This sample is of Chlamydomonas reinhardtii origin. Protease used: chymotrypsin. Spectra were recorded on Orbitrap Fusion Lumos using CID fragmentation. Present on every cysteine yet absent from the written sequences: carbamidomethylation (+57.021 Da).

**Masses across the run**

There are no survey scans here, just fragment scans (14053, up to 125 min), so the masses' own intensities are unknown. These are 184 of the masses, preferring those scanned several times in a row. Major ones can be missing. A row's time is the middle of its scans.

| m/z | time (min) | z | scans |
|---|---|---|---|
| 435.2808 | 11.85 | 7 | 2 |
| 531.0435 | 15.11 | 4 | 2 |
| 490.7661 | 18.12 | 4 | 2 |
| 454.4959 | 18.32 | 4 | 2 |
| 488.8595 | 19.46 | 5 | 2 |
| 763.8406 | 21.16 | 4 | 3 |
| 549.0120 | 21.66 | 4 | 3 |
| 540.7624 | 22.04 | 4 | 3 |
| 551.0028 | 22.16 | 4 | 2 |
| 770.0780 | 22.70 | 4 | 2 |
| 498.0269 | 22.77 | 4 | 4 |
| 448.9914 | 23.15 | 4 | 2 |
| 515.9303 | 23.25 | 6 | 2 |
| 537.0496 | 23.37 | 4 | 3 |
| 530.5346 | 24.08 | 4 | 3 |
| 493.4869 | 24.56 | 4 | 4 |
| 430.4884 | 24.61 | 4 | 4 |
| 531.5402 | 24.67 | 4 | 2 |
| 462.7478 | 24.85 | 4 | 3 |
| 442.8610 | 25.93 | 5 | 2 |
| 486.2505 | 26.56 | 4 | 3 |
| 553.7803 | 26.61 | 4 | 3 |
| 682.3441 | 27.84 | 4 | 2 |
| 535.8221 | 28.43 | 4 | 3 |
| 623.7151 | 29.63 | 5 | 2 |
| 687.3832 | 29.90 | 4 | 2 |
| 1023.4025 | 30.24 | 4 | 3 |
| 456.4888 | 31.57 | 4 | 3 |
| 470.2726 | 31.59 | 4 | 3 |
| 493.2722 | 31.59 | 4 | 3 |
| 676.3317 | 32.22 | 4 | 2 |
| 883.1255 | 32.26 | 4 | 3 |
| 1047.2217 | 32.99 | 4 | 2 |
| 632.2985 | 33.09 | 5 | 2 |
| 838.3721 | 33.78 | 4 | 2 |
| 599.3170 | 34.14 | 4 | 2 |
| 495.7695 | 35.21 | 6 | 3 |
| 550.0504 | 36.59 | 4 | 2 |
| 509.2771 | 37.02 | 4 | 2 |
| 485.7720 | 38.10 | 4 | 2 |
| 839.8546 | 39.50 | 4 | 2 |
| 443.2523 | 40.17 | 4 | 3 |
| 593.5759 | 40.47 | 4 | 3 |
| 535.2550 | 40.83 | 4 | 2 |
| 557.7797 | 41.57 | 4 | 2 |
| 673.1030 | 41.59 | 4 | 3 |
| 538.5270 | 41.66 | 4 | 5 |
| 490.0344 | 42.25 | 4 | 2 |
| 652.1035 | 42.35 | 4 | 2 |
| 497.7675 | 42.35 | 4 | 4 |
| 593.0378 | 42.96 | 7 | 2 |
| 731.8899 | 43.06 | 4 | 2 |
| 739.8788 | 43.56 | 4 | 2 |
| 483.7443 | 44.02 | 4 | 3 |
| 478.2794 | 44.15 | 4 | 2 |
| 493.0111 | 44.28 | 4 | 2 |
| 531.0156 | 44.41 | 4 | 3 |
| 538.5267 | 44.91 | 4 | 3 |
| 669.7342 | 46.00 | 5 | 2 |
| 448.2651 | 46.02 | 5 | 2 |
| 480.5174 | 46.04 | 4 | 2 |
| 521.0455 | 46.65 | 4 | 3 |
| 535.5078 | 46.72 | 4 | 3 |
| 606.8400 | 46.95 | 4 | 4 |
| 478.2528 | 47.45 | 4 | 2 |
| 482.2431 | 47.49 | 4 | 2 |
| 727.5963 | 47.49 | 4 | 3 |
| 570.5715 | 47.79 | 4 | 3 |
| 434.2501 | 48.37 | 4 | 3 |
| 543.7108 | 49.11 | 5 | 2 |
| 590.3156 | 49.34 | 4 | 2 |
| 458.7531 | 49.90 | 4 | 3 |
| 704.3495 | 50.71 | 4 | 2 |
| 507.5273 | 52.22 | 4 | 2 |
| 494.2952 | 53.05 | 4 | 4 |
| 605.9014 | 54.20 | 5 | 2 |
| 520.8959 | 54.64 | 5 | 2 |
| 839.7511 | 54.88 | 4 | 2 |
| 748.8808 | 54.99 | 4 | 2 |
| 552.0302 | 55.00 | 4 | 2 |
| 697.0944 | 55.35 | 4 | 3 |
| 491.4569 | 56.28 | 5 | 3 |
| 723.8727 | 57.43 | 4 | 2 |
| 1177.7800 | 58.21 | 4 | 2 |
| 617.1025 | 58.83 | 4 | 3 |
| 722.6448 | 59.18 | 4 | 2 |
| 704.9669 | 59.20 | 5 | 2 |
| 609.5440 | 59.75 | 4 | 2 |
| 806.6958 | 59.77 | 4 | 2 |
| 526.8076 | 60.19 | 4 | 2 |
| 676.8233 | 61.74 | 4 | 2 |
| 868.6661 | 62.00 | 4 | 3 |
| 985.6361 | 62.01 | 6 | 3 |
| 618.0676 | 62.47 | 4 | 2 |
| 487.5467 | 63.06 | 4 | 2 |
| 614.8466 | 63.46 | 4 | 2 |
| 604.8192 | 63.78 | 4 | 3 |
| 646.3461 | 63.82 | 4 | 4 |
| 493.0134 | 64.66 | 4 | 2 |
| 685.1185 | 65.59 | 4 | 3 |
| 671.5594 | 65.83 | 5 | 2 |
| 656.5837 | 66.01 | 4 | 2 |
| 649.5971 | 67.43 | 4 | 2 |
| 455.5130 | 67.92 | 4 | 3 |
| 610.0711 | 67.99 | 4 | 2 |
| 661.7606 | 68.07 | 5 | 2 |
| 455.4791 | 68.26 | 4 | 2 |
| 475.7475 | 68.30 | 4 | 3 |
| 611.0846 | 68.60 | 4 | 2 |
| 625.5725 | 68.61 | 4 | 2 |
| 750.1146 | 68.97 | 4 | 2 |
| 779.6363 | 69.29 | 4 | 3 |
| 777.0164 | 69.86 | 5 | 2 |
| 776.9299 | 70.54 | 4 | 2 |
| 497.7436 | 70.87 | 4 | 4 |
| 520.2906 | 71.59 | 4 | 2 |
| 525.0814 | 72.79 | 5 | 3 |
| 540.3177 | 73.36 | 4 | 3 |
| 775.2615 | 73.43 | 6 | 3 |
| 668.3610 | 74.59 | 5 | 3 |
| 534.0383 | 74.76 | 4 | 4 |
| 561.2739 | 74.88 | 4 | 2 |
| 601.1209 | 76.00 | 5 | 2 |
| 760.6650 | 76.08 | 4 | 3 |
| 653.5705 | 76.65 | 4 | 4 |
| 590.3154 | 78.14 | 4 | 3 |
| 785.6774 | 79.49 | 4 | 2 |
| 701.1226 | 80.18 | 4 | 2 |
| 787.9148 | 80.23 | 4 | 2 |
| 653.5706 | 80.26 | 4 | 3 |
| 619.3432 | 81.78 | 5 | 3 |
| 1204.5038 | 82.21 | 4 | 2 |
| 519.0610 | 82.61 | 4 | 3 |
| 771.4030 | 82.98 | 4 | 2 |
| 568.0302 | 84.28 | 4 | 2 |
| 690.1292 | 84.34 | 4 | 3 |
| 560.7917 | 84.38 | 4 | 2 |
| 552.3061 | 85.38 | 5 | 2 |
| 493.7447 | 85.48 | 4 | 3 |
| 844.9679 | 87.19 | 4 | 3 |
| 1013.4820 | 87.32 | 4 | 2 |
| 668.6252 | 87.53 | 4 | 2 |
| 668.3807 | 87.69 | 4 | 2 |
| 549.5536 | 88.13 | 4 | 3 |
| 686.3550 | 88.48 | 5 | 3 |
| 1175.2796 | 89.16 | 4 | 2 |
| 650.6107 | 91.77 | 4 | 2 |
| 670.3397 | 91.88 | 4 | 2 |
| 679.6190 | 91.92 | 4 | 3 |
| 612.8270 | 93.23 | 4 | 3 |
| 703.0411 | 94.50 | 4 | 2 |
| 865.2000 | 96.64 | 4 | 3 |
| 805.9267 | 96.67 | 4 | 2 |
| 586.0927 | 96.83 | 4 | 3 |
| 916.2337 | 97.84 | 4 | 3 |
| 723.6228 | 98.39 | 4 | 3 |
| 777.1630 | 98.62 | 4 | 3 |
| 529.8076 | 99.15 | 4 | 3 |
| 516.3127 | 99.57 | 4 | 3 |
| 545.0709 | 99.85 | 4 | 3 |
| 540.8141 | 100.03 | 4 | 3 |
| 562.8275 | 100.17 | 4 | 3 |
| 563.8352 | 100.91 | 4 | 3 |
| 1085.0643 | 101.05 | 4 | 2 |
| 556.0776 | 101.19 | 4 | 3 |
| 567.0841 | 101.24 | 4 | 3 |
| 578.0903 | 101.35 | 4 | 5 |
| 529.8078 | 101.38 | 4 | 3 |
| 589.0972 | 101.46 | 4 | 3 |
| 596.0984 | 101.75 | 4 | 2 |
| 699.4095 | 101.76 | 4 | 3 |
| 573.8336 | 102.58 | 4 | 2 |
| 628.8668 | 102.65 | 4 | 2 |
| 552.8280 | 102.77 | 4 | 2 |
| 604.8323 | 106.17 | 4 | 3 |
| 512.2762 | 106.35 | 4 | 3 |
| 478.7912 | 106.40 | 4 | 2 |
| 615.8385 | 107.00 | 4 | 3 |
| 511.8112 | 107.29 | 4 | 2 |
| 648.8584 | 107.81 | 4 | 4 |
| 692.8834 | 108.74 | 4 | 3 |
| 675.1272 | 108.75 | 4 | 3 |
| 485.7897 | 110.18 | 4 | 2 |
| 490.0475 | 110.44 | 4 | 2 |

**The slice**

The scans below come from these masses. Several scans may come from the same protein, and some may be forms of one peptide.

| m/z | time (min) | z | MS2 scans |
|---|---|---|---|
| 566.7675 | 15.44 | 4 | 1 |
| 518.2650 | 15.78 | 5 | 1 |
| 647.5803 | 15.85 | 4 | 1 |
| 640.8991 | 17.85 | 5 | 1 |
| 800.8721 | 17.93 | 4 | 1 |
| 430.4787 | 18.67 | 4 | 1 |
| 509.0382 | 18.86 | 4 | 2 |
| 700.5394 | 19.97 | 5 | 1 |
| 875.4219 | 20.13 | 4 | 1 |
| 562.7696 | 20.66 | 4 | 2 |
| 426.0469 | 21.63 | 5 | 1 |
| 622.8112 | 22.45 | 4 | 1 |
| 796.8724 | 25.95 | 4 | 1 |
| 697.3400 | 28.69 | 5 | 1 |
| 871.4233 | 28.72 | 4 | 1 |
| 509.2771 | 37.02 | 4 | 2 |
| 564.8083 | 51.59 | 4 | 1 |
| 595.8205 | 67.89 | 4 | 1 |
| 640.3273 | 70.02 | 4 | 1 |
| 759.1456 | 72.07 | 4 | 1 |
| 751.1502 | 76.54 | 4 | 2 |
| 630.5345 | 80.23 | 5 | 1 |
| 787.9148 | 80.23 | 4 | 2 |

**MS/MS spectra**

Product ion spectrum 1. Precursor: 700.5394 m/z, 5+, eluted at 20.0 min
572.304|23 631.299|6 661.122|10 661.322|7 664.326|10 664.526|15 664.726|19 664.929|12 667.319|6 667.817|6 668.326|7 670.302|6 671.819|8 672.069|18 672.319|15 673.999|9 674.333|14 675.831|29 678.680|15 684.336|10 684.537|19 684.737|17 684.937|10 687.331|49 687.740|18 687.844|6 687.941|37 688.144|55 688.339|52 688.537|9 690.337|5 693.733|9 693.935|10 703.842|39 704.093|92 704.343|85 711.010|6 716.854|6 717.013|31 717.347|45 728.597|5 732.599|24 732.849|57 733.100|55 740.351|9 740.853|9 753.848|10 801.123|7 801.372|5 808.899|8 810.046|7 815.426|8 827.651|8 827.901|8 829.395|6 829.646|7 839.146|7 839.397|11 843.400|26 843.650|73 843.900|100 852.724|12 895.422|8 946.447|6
Top hit: KGLSADDKKEYDEKAAKDKERYQKEM[+15.9949]ESY (90%)
Protein: Uncharacterized protein (CHLRE_06g261450v5, A8HXE1)
Annotation:
b6: 572.304
y15^3+: 631.299
b12-17^2+: 667.319
b12-17^2+ iso1: 667.817
b7-17: 670.302
y16^3+: 673.999
y16^3+ iso1: 674.333
b12^2+: 675.831
b7: 687.331
precursor-64^5+: 687.740
precursor-64^5+ iso1: 687.941
precursor-64^5+ iso2: 688.144
precursor-64^5+ iso3: 688.339
y17^3+: 717.013
y17^3+ iso1: 717.347
b13^2+: 740.351
b13^2+ iso1: 740.853
y11^2+: 753.848
b8: 815.426
y20^3+: 852.724
y21^3+: 895.422
y15^2+: 946.447

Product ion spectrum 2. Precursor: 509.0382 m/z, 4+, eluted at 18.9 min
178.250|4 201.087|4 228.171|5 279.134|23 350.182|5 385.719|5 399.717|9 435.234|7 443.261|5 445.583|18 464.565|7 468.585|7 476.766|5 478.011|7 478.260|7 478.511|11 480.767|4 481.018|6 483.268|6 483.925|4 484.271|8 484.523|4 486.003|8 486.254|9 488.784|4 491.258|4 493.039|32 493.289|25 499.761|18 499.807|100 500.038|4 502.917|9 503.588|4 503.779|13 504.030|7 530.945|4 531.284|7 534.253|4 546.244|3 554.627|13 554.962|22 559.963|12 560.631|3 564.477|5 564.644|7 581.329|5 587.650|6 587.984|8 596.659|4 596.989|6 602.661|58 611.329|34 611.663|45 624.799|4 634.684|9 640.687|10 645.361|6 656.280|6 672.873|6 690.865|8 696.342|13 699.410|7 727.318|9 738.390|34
Top hit: VKKVEDAAKAKTEEVM[+15.9949]KL (90%)
Protein: Ribosome-recycling factor, chloroplastic (CHLRE_03g156050v5, A0A2K3DW10)
Annotation:
b2: 228.171
y12^3+: 445.583
y13^3+: 483.925
y17^4+: 484.271
y17^4+ iso1: 484.523
precursor-64^4+: 493.039
precursor-64^4+ iso1: 493.289
y15^3+: 559.963
y16^3+: 602.661
b17^3+: 634.684
y17^3+: 645.361
b6: 699.410

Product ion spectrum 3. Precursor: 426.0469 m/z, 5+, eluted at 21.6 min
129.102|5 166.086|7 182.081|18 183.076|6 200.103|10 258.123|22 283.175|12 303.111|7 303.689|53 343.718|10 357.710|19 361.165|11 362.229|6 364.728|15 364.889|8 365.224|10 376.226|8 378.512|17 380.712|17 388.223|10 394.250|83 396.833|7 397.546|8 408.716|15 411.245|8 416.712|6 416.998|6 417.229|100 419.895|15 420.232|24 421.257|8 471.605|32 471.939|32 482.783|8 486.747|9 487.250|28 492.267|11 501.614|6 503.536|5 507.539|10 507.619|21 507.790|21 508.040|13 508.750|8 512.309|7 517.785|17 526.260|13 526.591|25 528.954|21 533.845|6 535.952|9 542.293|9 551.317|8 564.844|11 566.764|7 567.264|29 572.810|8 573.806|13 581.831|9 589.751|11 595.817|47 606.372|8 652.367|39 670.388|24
Top hit: VKKSVGDLHKADLEGKRVF (85%)
Protein: Phosphoglycerate kinase, chloroplastic (P41758)
Annotation:
y1: 166.086
y5^2+: 303.689
b7^2+: 357.710
b10^3+: 364.889
b10^3+ iso1: 365.224
y10^3+: 388.223
y3: 421.257
y12^3+: 471.605
y12^3+ iso1: 471.939
b9^2+: 482.783
b14^3+: 507.619
y9^2+: 517.785
y14^3+: 528.954
y10^2+: 581.831
y5: 606.372

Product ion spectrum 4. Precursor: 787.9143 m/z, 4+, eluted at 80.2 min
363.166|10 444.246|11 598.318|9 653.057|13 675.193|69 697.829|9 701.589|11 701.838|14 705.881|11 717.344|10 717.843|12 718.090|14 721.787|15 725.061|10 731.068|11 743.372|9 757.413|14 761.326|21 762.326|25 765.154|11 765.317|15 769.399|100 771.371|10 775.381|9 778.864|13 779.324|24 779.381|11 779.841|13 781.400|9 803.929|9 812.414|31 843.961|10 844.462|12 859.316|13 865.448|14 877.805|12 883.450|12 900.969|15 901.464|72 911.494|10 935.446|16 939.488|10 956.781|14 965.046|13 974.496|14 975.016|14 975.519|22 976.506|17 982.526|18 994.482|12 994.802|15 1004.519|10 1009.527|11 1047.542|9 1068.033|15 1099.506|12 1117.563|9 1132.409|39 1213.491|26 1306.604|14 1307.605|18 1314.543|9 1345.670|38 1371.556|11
Top hit: FSNAIRESVKSENPGIAFGEVGKVIGEKW (60%)
Protein: Uncharacterized protein (CHLRE_06g261450v5, A8HXE1), if the peptide is right
Annotation:
y16^2+: 843.961
y16^2+ iso1: 844.462
b16^2+: 865.448
b17^2+: 900.969
b27^3+: 939.488
b18^2+: 974.496
b19-17^2+: 994.482
b9: 1004.519

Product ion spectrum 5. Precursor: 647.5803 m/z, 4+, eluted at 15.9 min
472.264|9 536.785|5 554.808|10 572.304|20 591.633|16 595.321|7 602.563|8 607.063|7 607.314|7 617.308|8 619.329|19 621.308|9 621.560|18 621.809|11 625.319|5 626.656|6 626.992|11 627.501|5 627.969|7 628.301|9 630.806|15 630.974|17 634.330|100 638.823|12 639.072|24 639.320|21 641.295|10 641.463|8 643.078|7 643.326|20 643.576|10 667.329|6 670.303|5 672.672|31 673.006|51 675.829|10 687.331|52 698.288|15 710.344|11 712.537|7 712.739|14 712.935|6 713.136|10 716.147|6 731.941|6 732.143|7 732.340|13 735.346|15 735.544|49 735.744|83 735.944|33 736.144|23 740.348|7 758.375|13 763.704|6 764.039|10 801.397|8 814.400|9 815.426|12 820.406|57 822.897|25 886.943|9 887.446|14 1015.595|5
Against scan 1, this peptide measures about 911.37 Da lighter. The peaks in common include that scan's b6, b7, b8, b12^2+ and b13^2+. Shifted by that mass, divided by the ion's charge: scan 1's y21^3+ to 591.633 (y14^3+ here).
Top hit: KGLSADDKKEYDEKAAKDKERY (99%)
Protein: Uncharacterized protein (CHLRE_06g261450v5, A8HXE1)
Annotation:
b9^2+: 472.264
b10^2+: 536.785
y9^2+: 554.808
b6: 572.304
y14^3+: 591.633
y4: 595.321
y10^2+: 619.329
b17^3+: 626.656
b17^3+ iso1: 626.992
y15^3+: 634.330
precursor-18^4+: 643.078
precursor-17^4+: 643.326
precursor-17^4+ iso1: 643.576
b7-17: 670.303
y16^3+: 672.672
y16^3+ iso1: 673.006
b12^2+: 675.829
b7: 687.331
y5: 710.344
b13^2+: 740.348
y12^2+: 758.375
y19^3+: 763.704
y19^3+ iso1: 764.039
y20^3+: 801.397
b8: 815.426
y21^3+: 820.406
y13^2+: 822.897
y14^2+: 886.943
y14^2+ iso1: 887.446

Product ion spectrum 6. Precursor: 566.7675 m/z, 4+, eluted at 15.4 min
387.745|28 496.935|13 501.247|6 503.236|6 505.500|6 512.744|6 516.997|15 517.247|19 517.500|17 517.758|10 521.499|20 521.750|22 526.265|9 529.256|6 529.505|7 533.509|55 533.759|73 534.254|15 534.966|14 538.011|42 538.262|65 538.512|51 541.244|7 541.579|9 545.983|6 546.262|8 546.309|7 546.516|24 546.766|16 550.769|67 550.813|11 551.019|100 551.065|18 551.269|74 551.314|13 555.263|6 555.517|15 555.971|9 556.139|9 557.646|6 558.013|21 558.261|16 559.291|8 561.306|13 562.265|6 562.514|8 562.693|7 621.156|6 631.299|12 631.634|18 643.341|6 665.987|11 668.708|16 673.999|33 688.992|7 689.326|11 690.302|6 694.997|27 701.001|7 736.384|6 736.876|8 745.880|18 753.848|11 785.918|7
Compared with scan 1, the neutral mass is about 1234.62 Da lighter. Shared peaks include that scan's y11^2+, y15^3+ and y16^3+.
Top hit: DEKAAKDKERYQKEM[+15.9949]ESY (90%)
Protein: Uncharacterized protein (CHLRE_06g261450v5, A8HXE1)
Annotation:
y17^4+: 538.011
y17^4+ iso1: 538.262
y17^4+ iso2: 538.512
y12^3+: 541.244
y12^3+ iso1: 541.579
precursor-64^4+: 550.769
precursor-64^4+ iso1: 551.019
precursor-64^4+ iso2: 551.269
precursor-18^4+: 562.265
precursor-17^4+: 562.514
y15^3+: 631.299
y15^3+ iso1: 631.634
b6: 643.341
b16^3+: 665.987
y16^3+: 673.999
b17^3+: 694.997
y11^2+: 753.848

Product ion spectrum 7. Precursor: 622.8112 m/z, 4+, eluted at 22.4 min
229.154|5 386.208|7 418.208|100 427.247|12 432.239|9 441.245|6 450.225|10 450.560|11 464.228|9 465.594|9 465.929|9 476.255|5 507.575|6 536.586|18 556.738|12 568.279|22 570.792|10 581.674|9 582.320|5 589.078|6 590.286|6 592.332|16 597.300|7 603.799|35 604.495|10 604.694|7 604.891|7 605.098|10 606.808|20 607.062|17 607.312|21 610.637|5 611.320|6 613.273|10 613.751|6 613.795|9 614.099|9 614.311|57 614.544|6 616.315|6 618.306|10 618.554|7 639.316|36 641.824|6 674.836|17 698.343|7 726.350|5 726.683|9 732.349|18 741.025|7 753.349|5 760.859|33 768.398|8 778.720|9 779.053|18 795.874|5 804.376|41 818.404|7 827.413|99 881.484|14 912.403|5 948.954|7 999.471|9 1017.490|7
Top hit: GPLERGGTLSGDAAAGKDAGDKARAM[+15.9949] (99%)
Protein: Lhc-like protein Lhl3 (Lhl3, Q5W9T2)
Annotation:
y8-64^2+: 386.208
y8^2+: 418.208
b9-18^2+: 432.239
b9^2+: 441.245
y14^3+: 450.225
y14^3+ iso1: 450.560
y4: 464.228
y16^3+: 507.575
y17^3+: 536.586
y11^2+: 568.279
b13-18^2+: 597.300
y12^2+: 603.799
precursor-64^4+: 606.808
precursor-64^4+ iso1: 607.062
precursor-64^4+ iso2: 607.312
precursor-18^4+: 618.306
precursor-17^4+: 618.554
y13^2+: 639.316
b14^2+: 641.824
y14^2+: 674.836
y15^2+: 732.349
y23^3+: 741.025
y16^2+: 760.859
b8: 768.398
y24^3+: 778.720
y24^3+ iso1: 779.053
y17^2+: 804.376
b18-18^2+: 818.404
b18^2+: 827.413
b9: 881.484
b21^2+: 948.954

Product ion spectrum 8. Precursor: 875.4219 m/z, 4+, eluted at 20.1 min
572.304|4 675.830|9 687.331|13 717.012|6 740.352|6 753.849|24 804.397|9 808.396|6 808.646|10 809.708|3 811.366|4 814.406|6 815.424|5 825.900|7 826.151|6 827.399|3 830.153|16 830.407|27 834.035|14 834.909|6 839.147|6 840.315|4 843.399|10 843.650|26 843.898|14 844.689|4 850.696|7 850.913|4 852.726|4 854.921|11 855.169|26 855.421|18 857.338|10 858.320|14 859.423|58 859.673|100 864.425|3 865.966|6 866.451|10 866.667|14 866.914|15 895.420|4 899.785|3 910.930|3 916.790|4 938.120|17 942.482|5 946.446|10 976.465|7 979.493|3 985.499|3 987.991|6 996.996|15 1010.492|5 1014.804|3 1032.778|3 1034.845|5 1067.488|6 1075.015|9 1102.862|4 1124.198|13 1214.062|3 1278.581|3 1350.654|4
The same neutral mass as scan 1, in a different charge state and at about the same time. The peaks in common include scan 1's b8, b12^2+, b13^2+, y11^2+, y15^2+, y17^3+, y20^3+ and y21^3+.
Top hit: KGLSADDKKEYDEKAAKDKERYQKEM[+15.9949]ESY (99%)
Protein: Uncharacterized protein (CHLRE_06g261450v5, A8HXE1)
Annotation:
b6: 572.304
b12^2+: 675.830
b7: 687.331
y17^3+: 717.012
b13^2+: 740.352
y11^2+: 753.849
b14^2+: 804.397
y19^3+: 809.708
y12^2+: 811.366
b8: 815.424
y28^4+: 843.399
y28^4+ iso1: 843.650
y28^4+ iso2: 843.898
y20^3+: 852.726
precursor-64^4+: 859.423
precursor-64^4+ iso1: 859.673
y21^3+: 895.420
b23^3+: 899.785
y14^2+: 910.930
y22^3+: 938.120
b24^3+: 942.482
y15^2+: 946.446
y23^3+: 976.465
b25^3+: 985.499
b18-18^2+: 987.991
b18^2+: 996.996
y16^2+: 1010.492
y24^3+: 1014.804
y26^3+: 1067.488
y17^2+: 1075.015
y28^3+: 1124.198
y19^2+: 1214.062
y20^2+: 1278.581
b12: 1350.654

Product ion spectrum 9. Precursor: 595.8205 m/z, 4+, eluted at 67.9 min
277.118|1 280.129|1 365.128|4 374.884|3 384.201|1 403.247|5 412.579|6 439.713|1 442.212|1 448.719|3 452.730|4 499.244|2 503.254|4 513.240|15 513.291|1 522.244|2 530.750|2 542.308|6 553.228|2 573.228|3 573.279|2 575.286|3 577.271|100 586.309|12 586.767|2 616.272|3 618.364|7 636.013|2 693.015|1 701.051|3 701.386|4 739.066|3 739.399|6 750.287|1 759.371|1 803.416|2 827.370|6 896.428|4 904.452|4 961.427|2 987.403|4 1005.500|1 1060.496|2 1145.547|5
Top hit: RRKLLEDNPIPSINEEPVNF (85%)
Protein: Lhc-like protein Lhl3 (Lhl3, Q5W9T2)
Annotation:
y2: 280.129
b9^3+: 374.884
b10^3+: 412.579
b8^2+: 513.291
b10^2+: 618.364
b18^3+: 701.051
b18^3+ iso1: 701.386
b19^3+: 739.066
b19^3+ iso1: 739.399
y10: 1145.547

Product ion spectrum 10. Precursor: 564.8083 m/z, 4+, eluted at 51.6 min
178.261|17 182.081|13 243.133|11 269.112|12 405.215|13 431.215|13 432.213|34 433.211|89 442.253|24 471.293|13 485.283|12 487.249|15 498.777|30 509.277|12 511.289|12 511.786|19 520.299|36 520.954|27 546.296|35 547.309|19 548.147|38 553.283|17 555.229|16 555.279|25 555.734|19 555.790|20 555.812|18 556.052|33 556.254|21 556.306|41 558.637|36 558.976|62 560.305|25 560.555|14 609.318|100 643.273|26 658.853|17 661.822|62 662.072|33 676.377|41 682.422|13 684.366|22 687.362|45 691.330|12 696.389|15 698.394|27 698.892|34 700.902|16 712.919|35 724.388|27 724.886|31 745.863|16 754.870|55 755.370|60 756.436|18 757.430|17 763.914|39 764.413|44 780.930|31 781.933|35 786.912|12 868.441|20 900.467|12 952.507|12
Top hit: ARIVLENSGVAEPQNIRDKF (90%)
Protein: CobW/HypB/UreG nucleotide-binding domain-containing protein (CHLRE_09g407016v5, A0A2K3DFB7)
Annotation:
b8^2+: 442.253
y8^2+: 509.277
b10-18^2+: 511.289
b10-17^2+: 511.786
b10^2+: 520.299
b11^2+: 555.812
precursor-18^4+: 560.305
precursor-17^4+: 560.555
y10^2+: 609.318
y11^2+: 658.853
b6: 682.422
y12^2+: 687.362
b14-17^2+: 724.388
b14-17^2+ iso1: 724.886

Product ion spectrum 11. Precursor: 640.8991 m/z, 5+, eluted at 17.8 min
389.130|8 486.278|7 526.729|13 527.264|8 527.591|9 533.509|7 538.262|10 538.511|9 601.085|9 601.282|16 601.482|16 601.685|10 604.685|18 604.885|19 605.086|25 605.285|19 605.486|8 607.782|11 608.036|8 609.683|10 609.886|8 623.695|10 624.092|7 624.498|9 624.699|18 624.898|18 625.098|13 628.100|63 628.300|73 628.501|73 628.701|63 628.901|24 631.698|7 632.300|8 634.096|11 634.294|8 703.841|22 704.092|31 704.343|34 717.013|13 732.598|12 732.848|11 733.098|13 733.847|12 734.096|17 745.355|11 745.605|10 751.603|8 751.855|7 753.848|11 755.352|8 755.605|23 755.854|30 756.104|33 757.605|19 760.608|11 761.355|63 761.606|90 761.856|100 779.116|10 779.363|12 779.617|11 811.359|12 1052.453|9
Compared with scan 8, this peptide measures about 298.20 Da lighter. Recurring here: scan 8's y11^2+, y12^2+ and y17^3+. Shifted by that mass, divided by the ion's charge: scan 8's b7 to 389.130 (b4 here), b12 to 1052.453 (b9 here), b12^2+ to 526.729 (b9^2+ here).
Top hit: SADDKKEYDEKAAKDKERYQKEM[+15.9949]ESY (60%)
Protein: Uncharacterized protein (CHLRE_06g261450v5, A8HXE1), if the peptide is right
Annotation:
b4: 389.130
b9^2+: 526.729
precursor-64^5+: 628.100
b6-17: 628.300
y17^3+: 717.013
y11^2+: 753.848
y18^3+: 755.352
y12-64^2+: 779.363
y12^2+: 811.359
b9: 1052.453

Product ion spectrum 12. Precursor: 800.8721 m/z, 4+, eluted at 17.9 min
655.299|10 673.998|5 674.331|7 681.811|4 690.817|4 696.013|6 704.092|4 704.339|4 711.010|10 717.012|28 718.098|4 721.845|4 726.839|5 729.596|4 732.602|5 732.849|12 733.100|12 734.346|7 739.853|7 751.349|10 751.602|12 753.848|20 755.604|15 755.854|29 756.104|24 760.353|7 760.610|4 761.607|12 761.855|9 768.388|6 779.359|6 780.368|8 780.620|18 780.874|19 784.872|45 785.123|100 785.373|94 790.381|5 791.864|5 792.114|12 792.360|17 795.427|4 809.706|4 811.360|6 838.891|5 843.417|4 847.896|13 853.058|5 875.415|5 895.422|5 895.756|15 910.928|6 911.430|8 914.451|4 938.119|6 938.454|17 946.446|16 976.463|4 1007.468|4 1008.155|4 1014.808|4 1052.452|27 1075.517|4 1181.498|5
Relative to scan 8, this peptide measures about 298.20 Da lighter. The peaks in common include scan 8's y12^2+, y14^2+, y15^2+, y17^3+, y19^3+, y21^3+, y22^3+ and y24^3+. Shifted by that mass, divided by the ion's charge: scan 8's b12 to 1052.452 (b9 here), b14^2+ to 655.299 (b11^2+ here), b18^2+ to 847.896 (b15^2+ here).
Top hit: SADDKKEYDEKAAKDKERYQKEM[+15.9949]ESY (90%)
Protein: Uncharacterized protein (CHLRE_06g261450v5, A8HXE1)
Annotation:
b11^2+: 655.299
y16^3+: 673.998
y16^3+ iso1: 674.331
b12-18^2+: 681.811
b12^2+: 690.817
y17^3+: 717.012
y11-64^2+: 721.845
y23^4+: 732.602
y23^4+ iso1: 732.849
y23^4+ iso2: 733.100
y11^2+: 753.848
y12-64^2+: 779.359
precursor-64^4+: 784.872
precursor-64^4+ iso1: 785.123
precursor-64^4+ iso2: 785.373
b14^2+: 790.381
y19^3+: 809.706
y12^2+: 811.360
b15-18^2+: 838.891
b15^2+: 847.896
y13^2+: 875.415
y21^3+: 895.422
y21^3+ iso1: 895.756
y14^2+: 910.928
y14^2+ iso1: 911.430
y15-64^2+: 914.451
y22^3+: 938.119
y22^3+ iso1: 938.454
y15^2+: 946.446
b17^2+: 976.463
y24^3+: 1014.808
b9: 1052.452
b10: 1181.498

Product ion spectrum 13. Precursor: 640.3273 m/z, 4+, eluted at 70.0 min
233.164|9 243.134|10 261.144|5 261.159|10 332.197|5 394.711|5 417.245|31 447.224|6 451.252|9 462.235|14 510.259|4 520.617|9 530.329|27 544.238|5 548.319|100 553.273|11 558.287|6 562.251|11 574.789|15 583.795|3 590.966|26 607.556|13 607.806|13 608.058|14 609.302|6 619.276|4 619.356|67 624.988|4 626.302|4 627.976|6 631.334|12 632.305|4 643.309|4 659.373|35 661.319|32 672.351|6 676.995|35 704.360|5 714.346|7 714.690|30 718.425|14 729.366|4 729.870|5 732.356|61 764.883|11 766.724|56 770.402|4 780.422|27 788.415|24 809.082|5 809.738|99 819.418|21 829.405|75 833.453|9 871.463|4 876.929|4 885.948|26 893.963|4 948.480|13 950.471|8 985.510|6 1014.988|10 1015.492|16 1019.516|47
Top hit: VEAKSELEGTRADAAELEELREL (90%)
Protein: Uncharacterized protein (CHLRE_06g278125v5, A0A2K3DNX1)
Annotation:
y2-18: 243.134
y2: 261.144
y6^2+: 394.711
y3: 417.245
y7^2+: 451.252
b15^3+: 510.259
y4: 530.329
b16^3+: 553.273
y15^3+: 558.287
b17^3+: 590.966
y5: 659.373
b19^3+: 676.995
b20^3+: 714.690
b14^2+: 729.366
b14^2+ iso1: 729.870
b15^2+: 764.883
b21^3+: 766.724
y6-18: 770.402
y6: 788.415
b22^3+: 809.738
b16^2+: 829.405
b17^2+: 885.948
b18^2+: 950.471
b19^2+: 1014.988
b19^2+ iso1: 1015.492

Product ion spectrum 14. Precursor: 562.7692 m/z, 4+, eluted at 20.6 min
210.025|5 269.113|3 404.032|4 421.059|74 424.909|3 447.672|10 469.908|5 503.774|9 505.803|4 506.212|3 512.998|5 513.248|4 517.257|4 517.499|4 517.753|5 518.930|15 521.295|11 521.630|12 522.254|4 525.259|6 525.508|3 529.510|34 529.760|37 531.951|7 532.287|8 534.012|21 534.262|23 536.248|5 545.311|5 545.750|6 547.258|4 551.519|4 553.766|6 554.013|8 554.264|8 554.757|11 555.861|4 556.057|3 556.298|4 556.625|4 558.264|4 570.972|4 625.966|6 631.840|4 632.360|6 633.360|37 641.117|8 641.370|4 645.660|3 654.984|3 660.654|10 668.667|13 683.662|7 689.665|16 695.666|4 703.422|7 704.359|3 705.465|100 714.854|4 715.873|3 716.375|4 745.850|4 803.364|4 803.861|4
Compared with scan 6, the neutral mass is about 15.99 Da lighter. Moved by the same mass, divided by the ion's charge: scan 6's b16^3+ to 660.654, b17^3+ to 689.665, y11^2+ to 745.850, y15^3+ to 625.966, y16^3+ to 668.667.
Top hit: DEKAAKDKERYQKEMESY (70%)
Protein: Uncharacterized protein (CHLRE_06g261450v5, A8HXE1), if the peptide is right
Annotation:
y2: 269.113
y17^4+: 534.012
y17^4+ iso1: 534.262
precursor-18^4+: 558.264
y15^3+: 625.966
b16^3+: 660.654
y16^3+: 668.667
b17^3+: 689.665
y11^2+: 745.850
y12^2+: 803.364
y12^2+ iso1: 803.861

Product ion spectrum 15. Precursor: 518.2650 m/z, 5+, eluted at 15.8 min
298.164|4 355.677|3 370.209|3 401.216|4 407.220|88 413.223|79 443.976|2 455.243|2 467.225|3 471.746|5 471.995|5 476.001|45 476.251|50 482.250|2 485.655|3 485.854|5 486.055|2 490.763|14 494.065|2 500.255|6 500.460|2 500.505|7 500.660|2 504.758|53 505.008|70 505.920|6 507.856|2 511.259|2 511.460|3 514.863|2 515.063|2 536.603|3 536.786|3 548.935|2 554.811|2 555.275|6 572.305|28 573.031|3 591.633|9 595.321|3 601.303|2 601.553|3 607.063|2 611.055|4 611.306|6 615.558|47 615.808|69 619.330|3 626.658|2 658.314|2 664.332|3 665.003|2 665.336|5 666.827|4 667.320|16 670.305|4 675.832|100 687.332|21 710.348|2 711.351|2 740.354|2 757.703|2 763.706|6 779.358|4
The same neutral mass as scan 5, in a different charge state and at about the same time. The peaks in common include scan 5's b13^2+, b17^3+, y4, y5, y9^2+, y10^2+, y14^3+ and y19^3+.
Top hit: KGLSADDKKEYDEKAAKDKERY (99%)
Protein: Uncharacterized protein (CHLRE_06g261450v5, A8HXE1)
Annotation:
y4^2+: 298.164
y5^2+: 355.677
y9^3+: 370.209
y10^3+: 413.223
y7^2+: 455.243
y3: 467.225
y8-17^2+: 482.250
y8^2+: 490.763
y12^3+: 505.920
precursor-17^5+: 514.863
precursor-17^5+ iso1: 515.063
b14^3+: 536.603
b10^2+: 536.786
y13^3+: 548.935
y9^2+: 554.811
b6-17: 555.275
b6: 572.305
y14^3+: 591.633
y4: 595.321
y10^2+: 619.330
b17^3+: 626.658
b18^3+: 665.003
b18^3+ iso1: 665.336
b12-18^2+: 666.827
b12-17^2+: 667.320
b7-17: 670.305
b12^2+: 675.832
b7: 687.332
y5: 710.348
b13^2+: 740.354
y19^3+: 763.706

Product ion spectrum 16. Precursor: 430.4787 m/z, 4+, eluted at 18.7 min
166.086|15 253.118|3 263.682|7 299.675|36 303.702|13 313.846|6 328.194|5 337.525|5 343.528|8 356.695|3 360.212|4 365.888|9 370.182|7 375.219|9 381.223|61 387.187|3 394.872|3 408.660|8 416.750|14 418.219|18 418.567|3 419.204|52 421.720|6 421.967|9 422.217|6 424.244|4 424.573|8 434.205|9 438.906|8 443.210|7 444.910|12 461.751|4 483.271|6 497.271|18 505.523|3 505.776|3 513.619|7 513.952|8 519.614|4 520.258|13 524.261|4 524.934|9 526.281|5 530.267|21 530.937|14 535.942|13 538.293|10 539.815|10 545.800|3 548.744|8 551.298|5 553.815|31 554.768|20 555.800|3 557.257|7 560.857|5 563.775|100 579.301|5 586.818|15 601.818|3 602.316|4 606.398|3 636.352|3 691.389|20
Top hit: KEEEKNEPEFAKKL (90%)
Protein: Phosphoglycerate kinase, chloroplastic (P41758)
Annotation:
y5^2+: 303.702
b3: 387.187
y7^2+: 416.750
y11^3+: 444.910
y13^3+: 530.937
y9^2+: 538.293
b9-17^2+: 548.744
b9^2+: 557.257
y5: 606.398

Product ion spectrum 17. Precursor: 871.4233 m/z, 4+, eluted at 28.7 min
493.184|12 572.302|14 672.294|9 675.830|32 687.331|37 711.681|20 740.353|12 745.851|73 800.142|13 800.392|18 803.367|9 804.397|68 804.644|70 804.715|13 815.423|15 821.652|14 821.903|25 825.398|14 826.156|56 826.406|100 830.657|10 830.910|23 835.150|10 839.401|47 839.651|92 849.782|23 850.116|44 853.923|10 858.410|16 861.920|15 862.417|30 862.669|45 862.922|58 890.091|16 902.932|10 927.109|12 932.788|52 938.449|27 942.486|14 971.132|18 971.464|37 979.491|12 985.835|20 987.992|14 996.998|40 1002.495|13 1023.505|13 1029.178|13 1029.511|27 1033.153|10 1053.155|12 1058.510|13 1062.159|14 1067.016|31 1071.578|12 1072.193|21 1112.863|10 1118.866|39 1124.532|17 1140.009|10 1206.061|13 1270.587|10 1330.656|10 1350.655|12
Relative to scan 8, the neutral mass is about 15.99 Da lighter. Recurring here: that scan's b7, b8, b12, b12^2+, b13^2+, b14^2+, b18^2+ and b24^3+. Moved by the same mass, divided by the ion's charge: that scan's y11^2+ to 745.851, y12^2+ to 803.367, y14^2+ to 902.932, y15^2+ to 938.449, y16^2+ to 1002.495.
Top hit: KGLSADDKKEYDEKAAKDKERYQKEMESY (99%)
Protein: Uncharacterized protein (CHLRE_06g261450v5, A8HXE1)
Annotation:
b6: 572.302
b12^2+: 675.830
b7: 687.331
y17^3+: 711.681
b13^2+: 740.353
y11^2+: 745.851
y12^2+: 803.367
b14^2+: 804.397
b8: 815.423
b15-18^2+: 830.910
y28^4+: 839.401
y28^4+ iso1: 839.651
y13-18^2+: 858.410
y21^3+: 890.091
y14^2+: 902.932
y22^3+: 932.788
y15^2+: 938.449
b24^3+: 942.486
y23^3+: 971.132
y23^3+ iso1: 971.464
b18-18^2+: 987.992
b18^2+: 996.998
y16^2+: 1002.495
b26^3+: 1029.178
b26^3+ iso1: 1029.511
y25^3+: 1033.153
y17-17^2+: 1058.510
y26^3+: 1062.159
y17^2+: 1067.016
b27^3+: 1072.193
y28^3+: 1118.866
y18^2+: 1124.532
y19^2+: 1206.061
y20^2+: 1270.587
b12: 1350.655

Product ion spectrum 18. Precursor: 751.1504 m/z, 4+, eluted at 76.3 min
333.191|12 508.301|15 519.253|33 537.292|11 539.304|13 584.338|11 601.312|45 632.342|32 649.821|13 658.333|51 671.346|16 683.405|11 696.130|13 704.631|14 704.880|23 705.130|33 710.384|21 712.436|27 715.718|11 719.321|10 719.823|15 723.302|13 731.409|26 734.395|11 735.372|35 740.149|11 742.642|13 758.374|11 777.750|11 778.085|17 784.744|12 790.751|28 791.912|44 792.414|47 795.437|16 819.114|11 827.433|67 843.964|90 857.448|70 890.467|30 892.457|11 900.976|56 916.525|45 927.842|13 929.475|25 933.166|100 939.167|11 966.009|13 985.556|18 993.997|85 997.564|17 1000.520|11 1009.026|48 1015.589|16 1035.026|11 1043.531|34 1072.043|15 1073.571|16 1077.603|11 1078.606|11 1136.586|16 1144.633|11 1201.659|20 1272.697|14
Top hit: SNAIRESVKSENPGIAFGEVGKVIGEKW (99%)
Protein: Uncharacterized protein (CHLRE_06g261450v5, A8HXE1)
Annotation:
y2: 333.191
y9^2+: 508.301
y4: 519.253
b11^2+: 601.312
y5: 632.342
b12-17^2+: 649.821
b12^2+: 658.333
b6: 671.346
y13^2+: 710.384
y20^3+: 715.718
y6: 731.409
b14^2+: 735.372
b7: 758.374
y22^3+: 777.750
y22^3+ iso1: 778.085
b23^3+: 790.751
b15^2+: 791.912
b15^2+ iso1: 792.414
y15^2+: 795.437
b16^2+: 827.433
y16^2+: 843.964
b8: 857.448
b26^3+: 890.467
b17-17^2+: 892.457
y8: 916.525
b18^2+: 929.475
b27^3+: 933.166
b19^2+: 993.997
y19^2+: 1009.026
y9: 1015.589
b20-17^2+: 1035.026
b20^2+: 1043.531
b21^2+: 1072.043
y10: 1144.633
y11: 1201.659

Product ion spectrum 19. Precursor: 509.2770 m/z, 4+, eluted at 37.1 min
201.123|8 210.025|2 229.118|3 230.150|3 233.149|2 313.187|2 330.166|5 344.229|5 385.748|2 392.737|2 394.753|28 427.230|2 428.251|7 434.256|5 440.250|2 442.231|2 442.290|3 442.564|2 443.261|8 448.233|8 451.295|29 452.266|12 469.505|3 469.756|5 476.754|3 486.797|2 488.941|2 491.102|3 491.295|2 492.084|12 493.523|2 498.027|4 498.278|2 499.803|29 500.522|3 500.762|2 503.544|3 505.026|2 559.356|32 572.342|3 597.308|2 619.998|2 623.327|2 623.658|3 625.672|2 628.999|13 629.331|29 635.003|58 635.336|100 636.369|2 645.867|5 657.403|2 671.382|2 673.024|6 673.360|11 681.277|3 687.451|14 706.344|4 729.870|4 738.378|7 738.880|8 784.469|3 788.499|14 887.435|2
Top hit: QKYVDEQSKQQIKDALL (90%)
Protein: Small ribosomal subunit protein uS9c (CHLRE_13g573351v5, A8HSU7)
Annotation:
precursor-17^4+: 505.026
y10^2+: 572.342
b15^3+: 597.308
b16^3+: 635.003
b16^3+ iso1: 635.336
y11^2+: 636.369
b12-17^2+: 729.870
b12^2+: 738.378
b12^2+ iso1: 738.880

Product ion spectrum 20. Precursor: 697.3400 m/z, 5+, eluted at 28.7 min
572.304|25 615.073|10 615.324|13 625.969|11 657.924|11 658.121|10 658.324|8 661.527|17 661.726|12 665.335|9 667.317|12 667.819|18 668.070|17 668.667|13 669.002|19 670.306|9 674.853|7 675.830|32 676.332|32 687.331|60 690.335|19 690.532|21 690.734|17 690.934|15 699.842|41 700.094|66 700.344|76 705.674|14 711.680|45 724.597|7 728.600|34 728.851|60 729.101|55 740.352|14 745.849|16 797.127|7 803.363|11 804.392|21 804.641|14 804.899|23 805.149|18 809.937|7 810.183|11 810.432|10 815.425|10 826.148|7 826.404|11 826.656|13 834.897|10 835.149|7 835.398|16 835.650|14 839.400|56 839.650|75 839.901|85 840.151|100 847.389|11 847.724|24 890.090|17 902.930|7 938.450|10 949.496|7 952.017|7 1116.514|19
The same neutral mass as scan 17, in a different charge state and at about the same time. Recurring here: scan 17's b13^2+, b14^2+, y11^2+, y12^2+, y14^2+, y15^2+, y17^3+ and y21^3+.
Top hit: KGLSADDKKEYDEKAAKDKERYQKEMESY (90%)
Protein: Uncharacterized protein (CHLRE_06g261450v5, A8HXE1)
Annotation:
b6: 572.304
y15^3+: 625.969
b12-17^2+: 667.317
b12-17^2+ iso1: 667.819
y16^3+: 668.667
y16^3+ iso1: 669.002
b7-17: 670.306
b12^2+: 675.830
b12^2+ iso1: 676.332
b7: 687.331
y17^3+: 711.680
b13^2+: 740.352
y11^2+: 745.849
y12^2+: 803.363
b14^2+: 804.392
b14^2+ iso1: 804.899
b8: 815.425
y20^3+: 847.389
y20^3+ iso1: 847.724
y21^3+: 890.090
y14^2+: 902.930
y15^2+: 938.450

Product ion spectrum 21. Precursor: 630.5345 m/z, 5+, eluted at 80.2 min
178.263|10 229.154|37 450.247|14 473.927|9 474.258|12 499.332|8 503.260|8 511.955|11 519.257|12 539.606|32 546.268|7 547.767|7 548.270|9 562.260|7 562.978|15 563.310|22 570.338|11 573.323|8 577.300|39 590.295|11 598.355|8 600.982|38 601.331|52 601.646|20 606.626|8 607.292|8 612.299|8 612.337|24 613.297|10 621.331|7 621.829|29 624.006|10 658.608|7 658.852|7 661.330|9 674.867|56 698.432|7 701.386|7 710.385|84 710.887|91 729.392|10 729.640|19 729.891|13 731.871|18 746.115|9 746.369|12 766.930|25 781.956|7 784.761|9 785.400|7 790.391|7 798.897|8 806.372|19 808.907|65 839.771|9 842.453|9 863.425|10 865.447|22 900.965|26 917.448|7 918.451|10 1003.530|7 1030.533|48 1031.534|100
Against scan 18, this peptide measures about 147.06 Da heavier. Recurring here: scan 18's y4 and y13^2+. Shifted by that mass, divided by the ion's charge: scan 18's b12^2+ to 731.871 (b13^2+ here), b14^2+ to 808.907 (b15^2+ here), b15^2+ to 865.447 (b16^2+ here), b16^2+ to 900.965 (b17^2+ here), b23^3+ to 839.771 (b24^3+ here).
Top hit: FSNAIRESVKSENPGIAFGEVGKVIGEKW (90%)
Protein: Uncharacterized protein (CHLRE_06g261450v5, A8HXE1)
Annotation:
y12^3+: 450.247
y13^3+: 473.927
y13^3+ iso1: 474.258
y4: 519.257
b15^3+: 539.606
y16^3+: 562.978
y16^3+ iso1: 563.310
b16^3+: 577.300
b17^3+: 600.982
y11^2+: 601.331
y12^2+: 674.867
y13-18^2+: 701.386
y13^2+: 710.385
y13^2+ iso1: 710.887
b13^2+: 731.871
y14^2+: 766.930
b15^2+: 808.907
b24^3+: 839.771
b16^2+: 865.447
b17^2+: 900.965

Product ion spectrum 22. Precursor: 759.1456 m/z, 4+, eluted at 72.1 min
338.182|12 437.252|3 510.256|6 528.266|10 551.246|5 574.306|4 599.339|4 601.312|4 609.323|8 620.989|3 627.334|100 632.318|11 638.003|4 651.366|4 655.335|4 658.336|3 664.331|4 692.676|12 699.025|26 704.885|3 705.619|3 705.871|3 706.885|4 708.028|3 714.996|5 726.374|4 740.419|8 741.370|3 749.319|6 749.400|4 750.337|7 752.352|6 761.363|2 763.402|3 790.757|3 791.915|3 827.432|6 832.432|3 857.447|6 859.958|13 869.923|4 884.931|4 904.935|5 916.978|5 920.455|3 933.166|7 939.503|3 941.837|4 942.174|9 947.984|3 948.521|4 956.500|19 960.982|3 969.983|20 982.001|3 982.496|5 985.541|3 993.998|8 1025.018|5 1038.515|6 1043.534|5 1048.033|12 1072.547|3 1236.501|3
Top hit: SNAIRESVKSENPGIAFGEVGKVIGEKW[+31.9898] (40%)
Protein: Uncharacterized protein (CHLRE_06g261450v5, A8HXE1), if the peptide is right
Annotation:
y4: 551.246
b11^2+: 601.312
b12^2+: 658.336
y5: 664.331
y13^2+: 726.374
y6: 763.402
b23^3+: 790.757
b15^2+: 791.915
b16^2+: 827.432
b8: 857.447
y16^2+: 859.958
y17^2+: 916.978
b27^3+: 933.166
y8: 948.521
b9: 985.541
b19^2+: 993.998
y19^2+: 1025.018
b20^2+: 1043.534

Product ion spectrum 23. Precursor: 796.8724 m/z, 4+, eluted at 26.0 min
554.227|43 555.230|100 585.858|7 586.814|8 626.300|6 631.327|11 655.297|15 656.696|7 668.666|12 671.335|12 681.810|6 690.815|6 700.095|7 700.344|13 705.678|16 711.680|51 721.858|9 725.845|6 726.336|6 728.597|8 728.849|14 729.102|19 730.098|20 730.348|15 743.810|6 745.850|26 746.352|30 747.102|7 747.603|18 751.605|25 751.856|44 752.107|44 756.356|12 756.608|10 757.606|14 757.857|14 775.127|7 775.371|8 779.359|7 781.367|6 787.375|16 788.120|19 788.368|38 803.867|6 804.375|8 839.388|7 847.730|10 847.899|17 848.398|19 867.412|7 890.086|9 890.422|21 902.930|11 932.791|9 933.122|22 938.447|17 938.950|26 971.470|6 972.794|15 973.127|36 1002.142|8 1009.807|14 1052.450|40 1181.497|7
Relative to scan 12, this peptide measures about 16.00 Da lighter. Recurring here: that scan's b9, b10, b11^2+, b12^2+ and b15^2+. Moved by the same mass, divided by the ion's charge: that scan's y11^2+ to 745.850, y13^2+ to 867.412, y14^2+ to 902.930, y15^2+ to 938.447, y16^3+ to 668.666.
Top hit: SADDKKEYDEKAAKDKERYQKEMESY (90%)
Protein: Uncharacterized protein (CHLRE_06g261450v5, A8HXE1)
Annotation:
b11^2+: 655.297
y16^3+: 668.666
y10^2+: 681.810
b12^2+: 690.815
y17^3+: 711.680
b13^2+: 726.336
y23^4+: 728.597
y23^4+ iso1: 728.849
y23^4+ iso2: 729.102
y11^2+: 745.850
y11^2+ iso1: 746.352
b7-18: 756.356
y19^3+: 804.375
b15-17^2+: 839.388
b15^2+: 847.899
b15^2+ iso1: 848.398
y13^2+: 867.412
y21^3+: 890.086
y21^3+ iso1: 890.422
y14^2+: 902.930
y22^3+: 932.791
y22^3+ iso1: 933.122
y15^2+: 938.447
y15^2+ iso1: 938.950
b24^3+: 972.794
b24^3+ iso1: 973.127
b9: 1052.450
b10: 1181.497

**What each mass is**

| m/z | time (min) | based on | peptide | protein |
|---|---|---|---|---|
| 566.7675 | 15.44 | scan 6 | DEKAAKDKERYQKEM[+15.9949]ESY | Uncharacterized protein (A8HXE1) |
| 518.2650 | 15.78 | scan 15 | KGLSADDKKEYDEKAAKDKERY | Uncharacterized protein (A8HXE1) |
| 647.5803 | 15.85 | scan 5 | KGLSADDKKEYDEKAAKDKERY | Uncharacterized protein (A8HXE1) |
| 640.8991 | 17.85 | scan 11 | SADDKKEYDEKAAKDKERYQKEM[+15.9949]ESY (uncertain) | Uncharacterized protein (A8HXE1), if the peptide is right |
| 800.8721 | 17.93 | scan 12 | SADDKKEYDEKAAKDKERYQKEM[+15.9949]ESY | Uncharacterized protein (A8HXE1) |
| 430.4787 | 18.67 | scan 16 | KEEEKNEPEFAKKL | Phosphoglycerate kinase, chloroplastic (P41758) |
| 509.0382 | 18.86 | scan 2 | VKKVEDAAKAKTEEVM[+15.9949]KL | Ribosome-recycling factor, chloroplastic (A0A2K3DW10) |
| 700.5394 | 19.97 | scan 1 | KGLSADDKKEYDEKAAKDKERYQKEM[+15.9949]ESY | Uncharacterized protein (A8HXE1) |
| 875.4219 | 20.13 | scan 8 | KGLSADDKKEYDEKAAKDKERYQKEM[+15.9949]ESY | Uncharacterized protein (A8HXE1) |
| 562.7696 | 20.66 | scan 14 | DEKAAKDKERYQKEMESY (uncertain) | Uncharacterized protein (A8HXE1), if the peptide is right |
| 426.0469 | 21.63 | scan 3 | VKKSVGDLHKADLEGKRVF | Phosphoglycerate kinase, chloroplastic (P41758) |
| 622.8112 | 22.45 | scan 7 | GPLERGGTLSGDAAAGKDAGDKARAM[+15.9949] | Lhl3 |
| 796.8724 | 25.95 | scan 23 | SADDKKEYDEKAAKDKERYQKEMESY | Uncharacterized protein (A8HXE1) |
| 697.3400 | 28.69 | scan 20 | KGLSADDKKEYDEKAAKDKERYQKEMESY | Uncharacterized protein (A8HXE1) |
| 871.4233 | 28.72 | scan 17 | KGLSADDKKEYDEKAAKDKERYQKEMESY | Uncharacterized protein (A8HXE1) |
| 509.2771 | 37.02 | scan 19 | QKYVDEQSKQQIKDALL | Small ribosomal subunit protein uS9c (A8HSU7) |
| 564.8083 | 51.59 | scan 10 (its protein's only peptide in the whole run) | ARIVLENSGVAEPQNIRDKF | CobW/HypB/UreG nucleotide-binding domain-containing protein (A0A2K3DFB7) (rests on one peptide) |
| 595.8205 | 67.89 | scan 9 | RRKLLEDNPIPSINEEPVNF | Lhl3 |
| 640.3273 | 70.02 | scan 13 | VEAKSELEGTRADAAELEELREL | Uncharacterized protein (A0A2K3DNX1) |
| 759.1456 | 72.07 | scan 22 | SNAIRESVKSENPGIAFGEVGKVIGEKW[+31.9898] (only a guess) | Uncharacterized protein (A8HXE1), if the peptide is right |
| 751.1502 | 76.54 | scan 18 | SNAIRESVKSENPGIAFGEVGKVIGEKW | Uncharacterized protein (A8HXE1) |
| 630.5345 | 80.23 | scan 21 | FSNAIRESVKSENPGIAFGEVGKVIGEKW | Uncharacterized protein (A8HXE1) |
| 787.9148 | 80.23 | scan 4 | FSNAIRESVKSENPGIAFGEVGKVIGEKW (uncertain) | Uncharacterized protein (A8HXE1), if the peptide is right |

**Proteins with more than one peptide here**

- Scans 1, 5, 6, 8, 12, 15, 17, 18, 20, 21 and 23: 6 peptides of Uncharacterized protein (CHLRE_06g261450v5, A8HXE1). These scans cover residues 71-128 of its 179 residues. Scans 4, 11, 14 and 22 may belong here too.
- Scans 3 and 16: 2 peptides of Phosphoglycerate kinase, chloroplastic (P41758). These scans cover residues 61-79 and 185-198 of its 461 residues.
- Scans 7 and 9: 2 peptides of Lhc-like protein Lhl3 (Lhl3, Q5W9T2). These scans cover residues 44-69 and 123-142 of its 249 residues.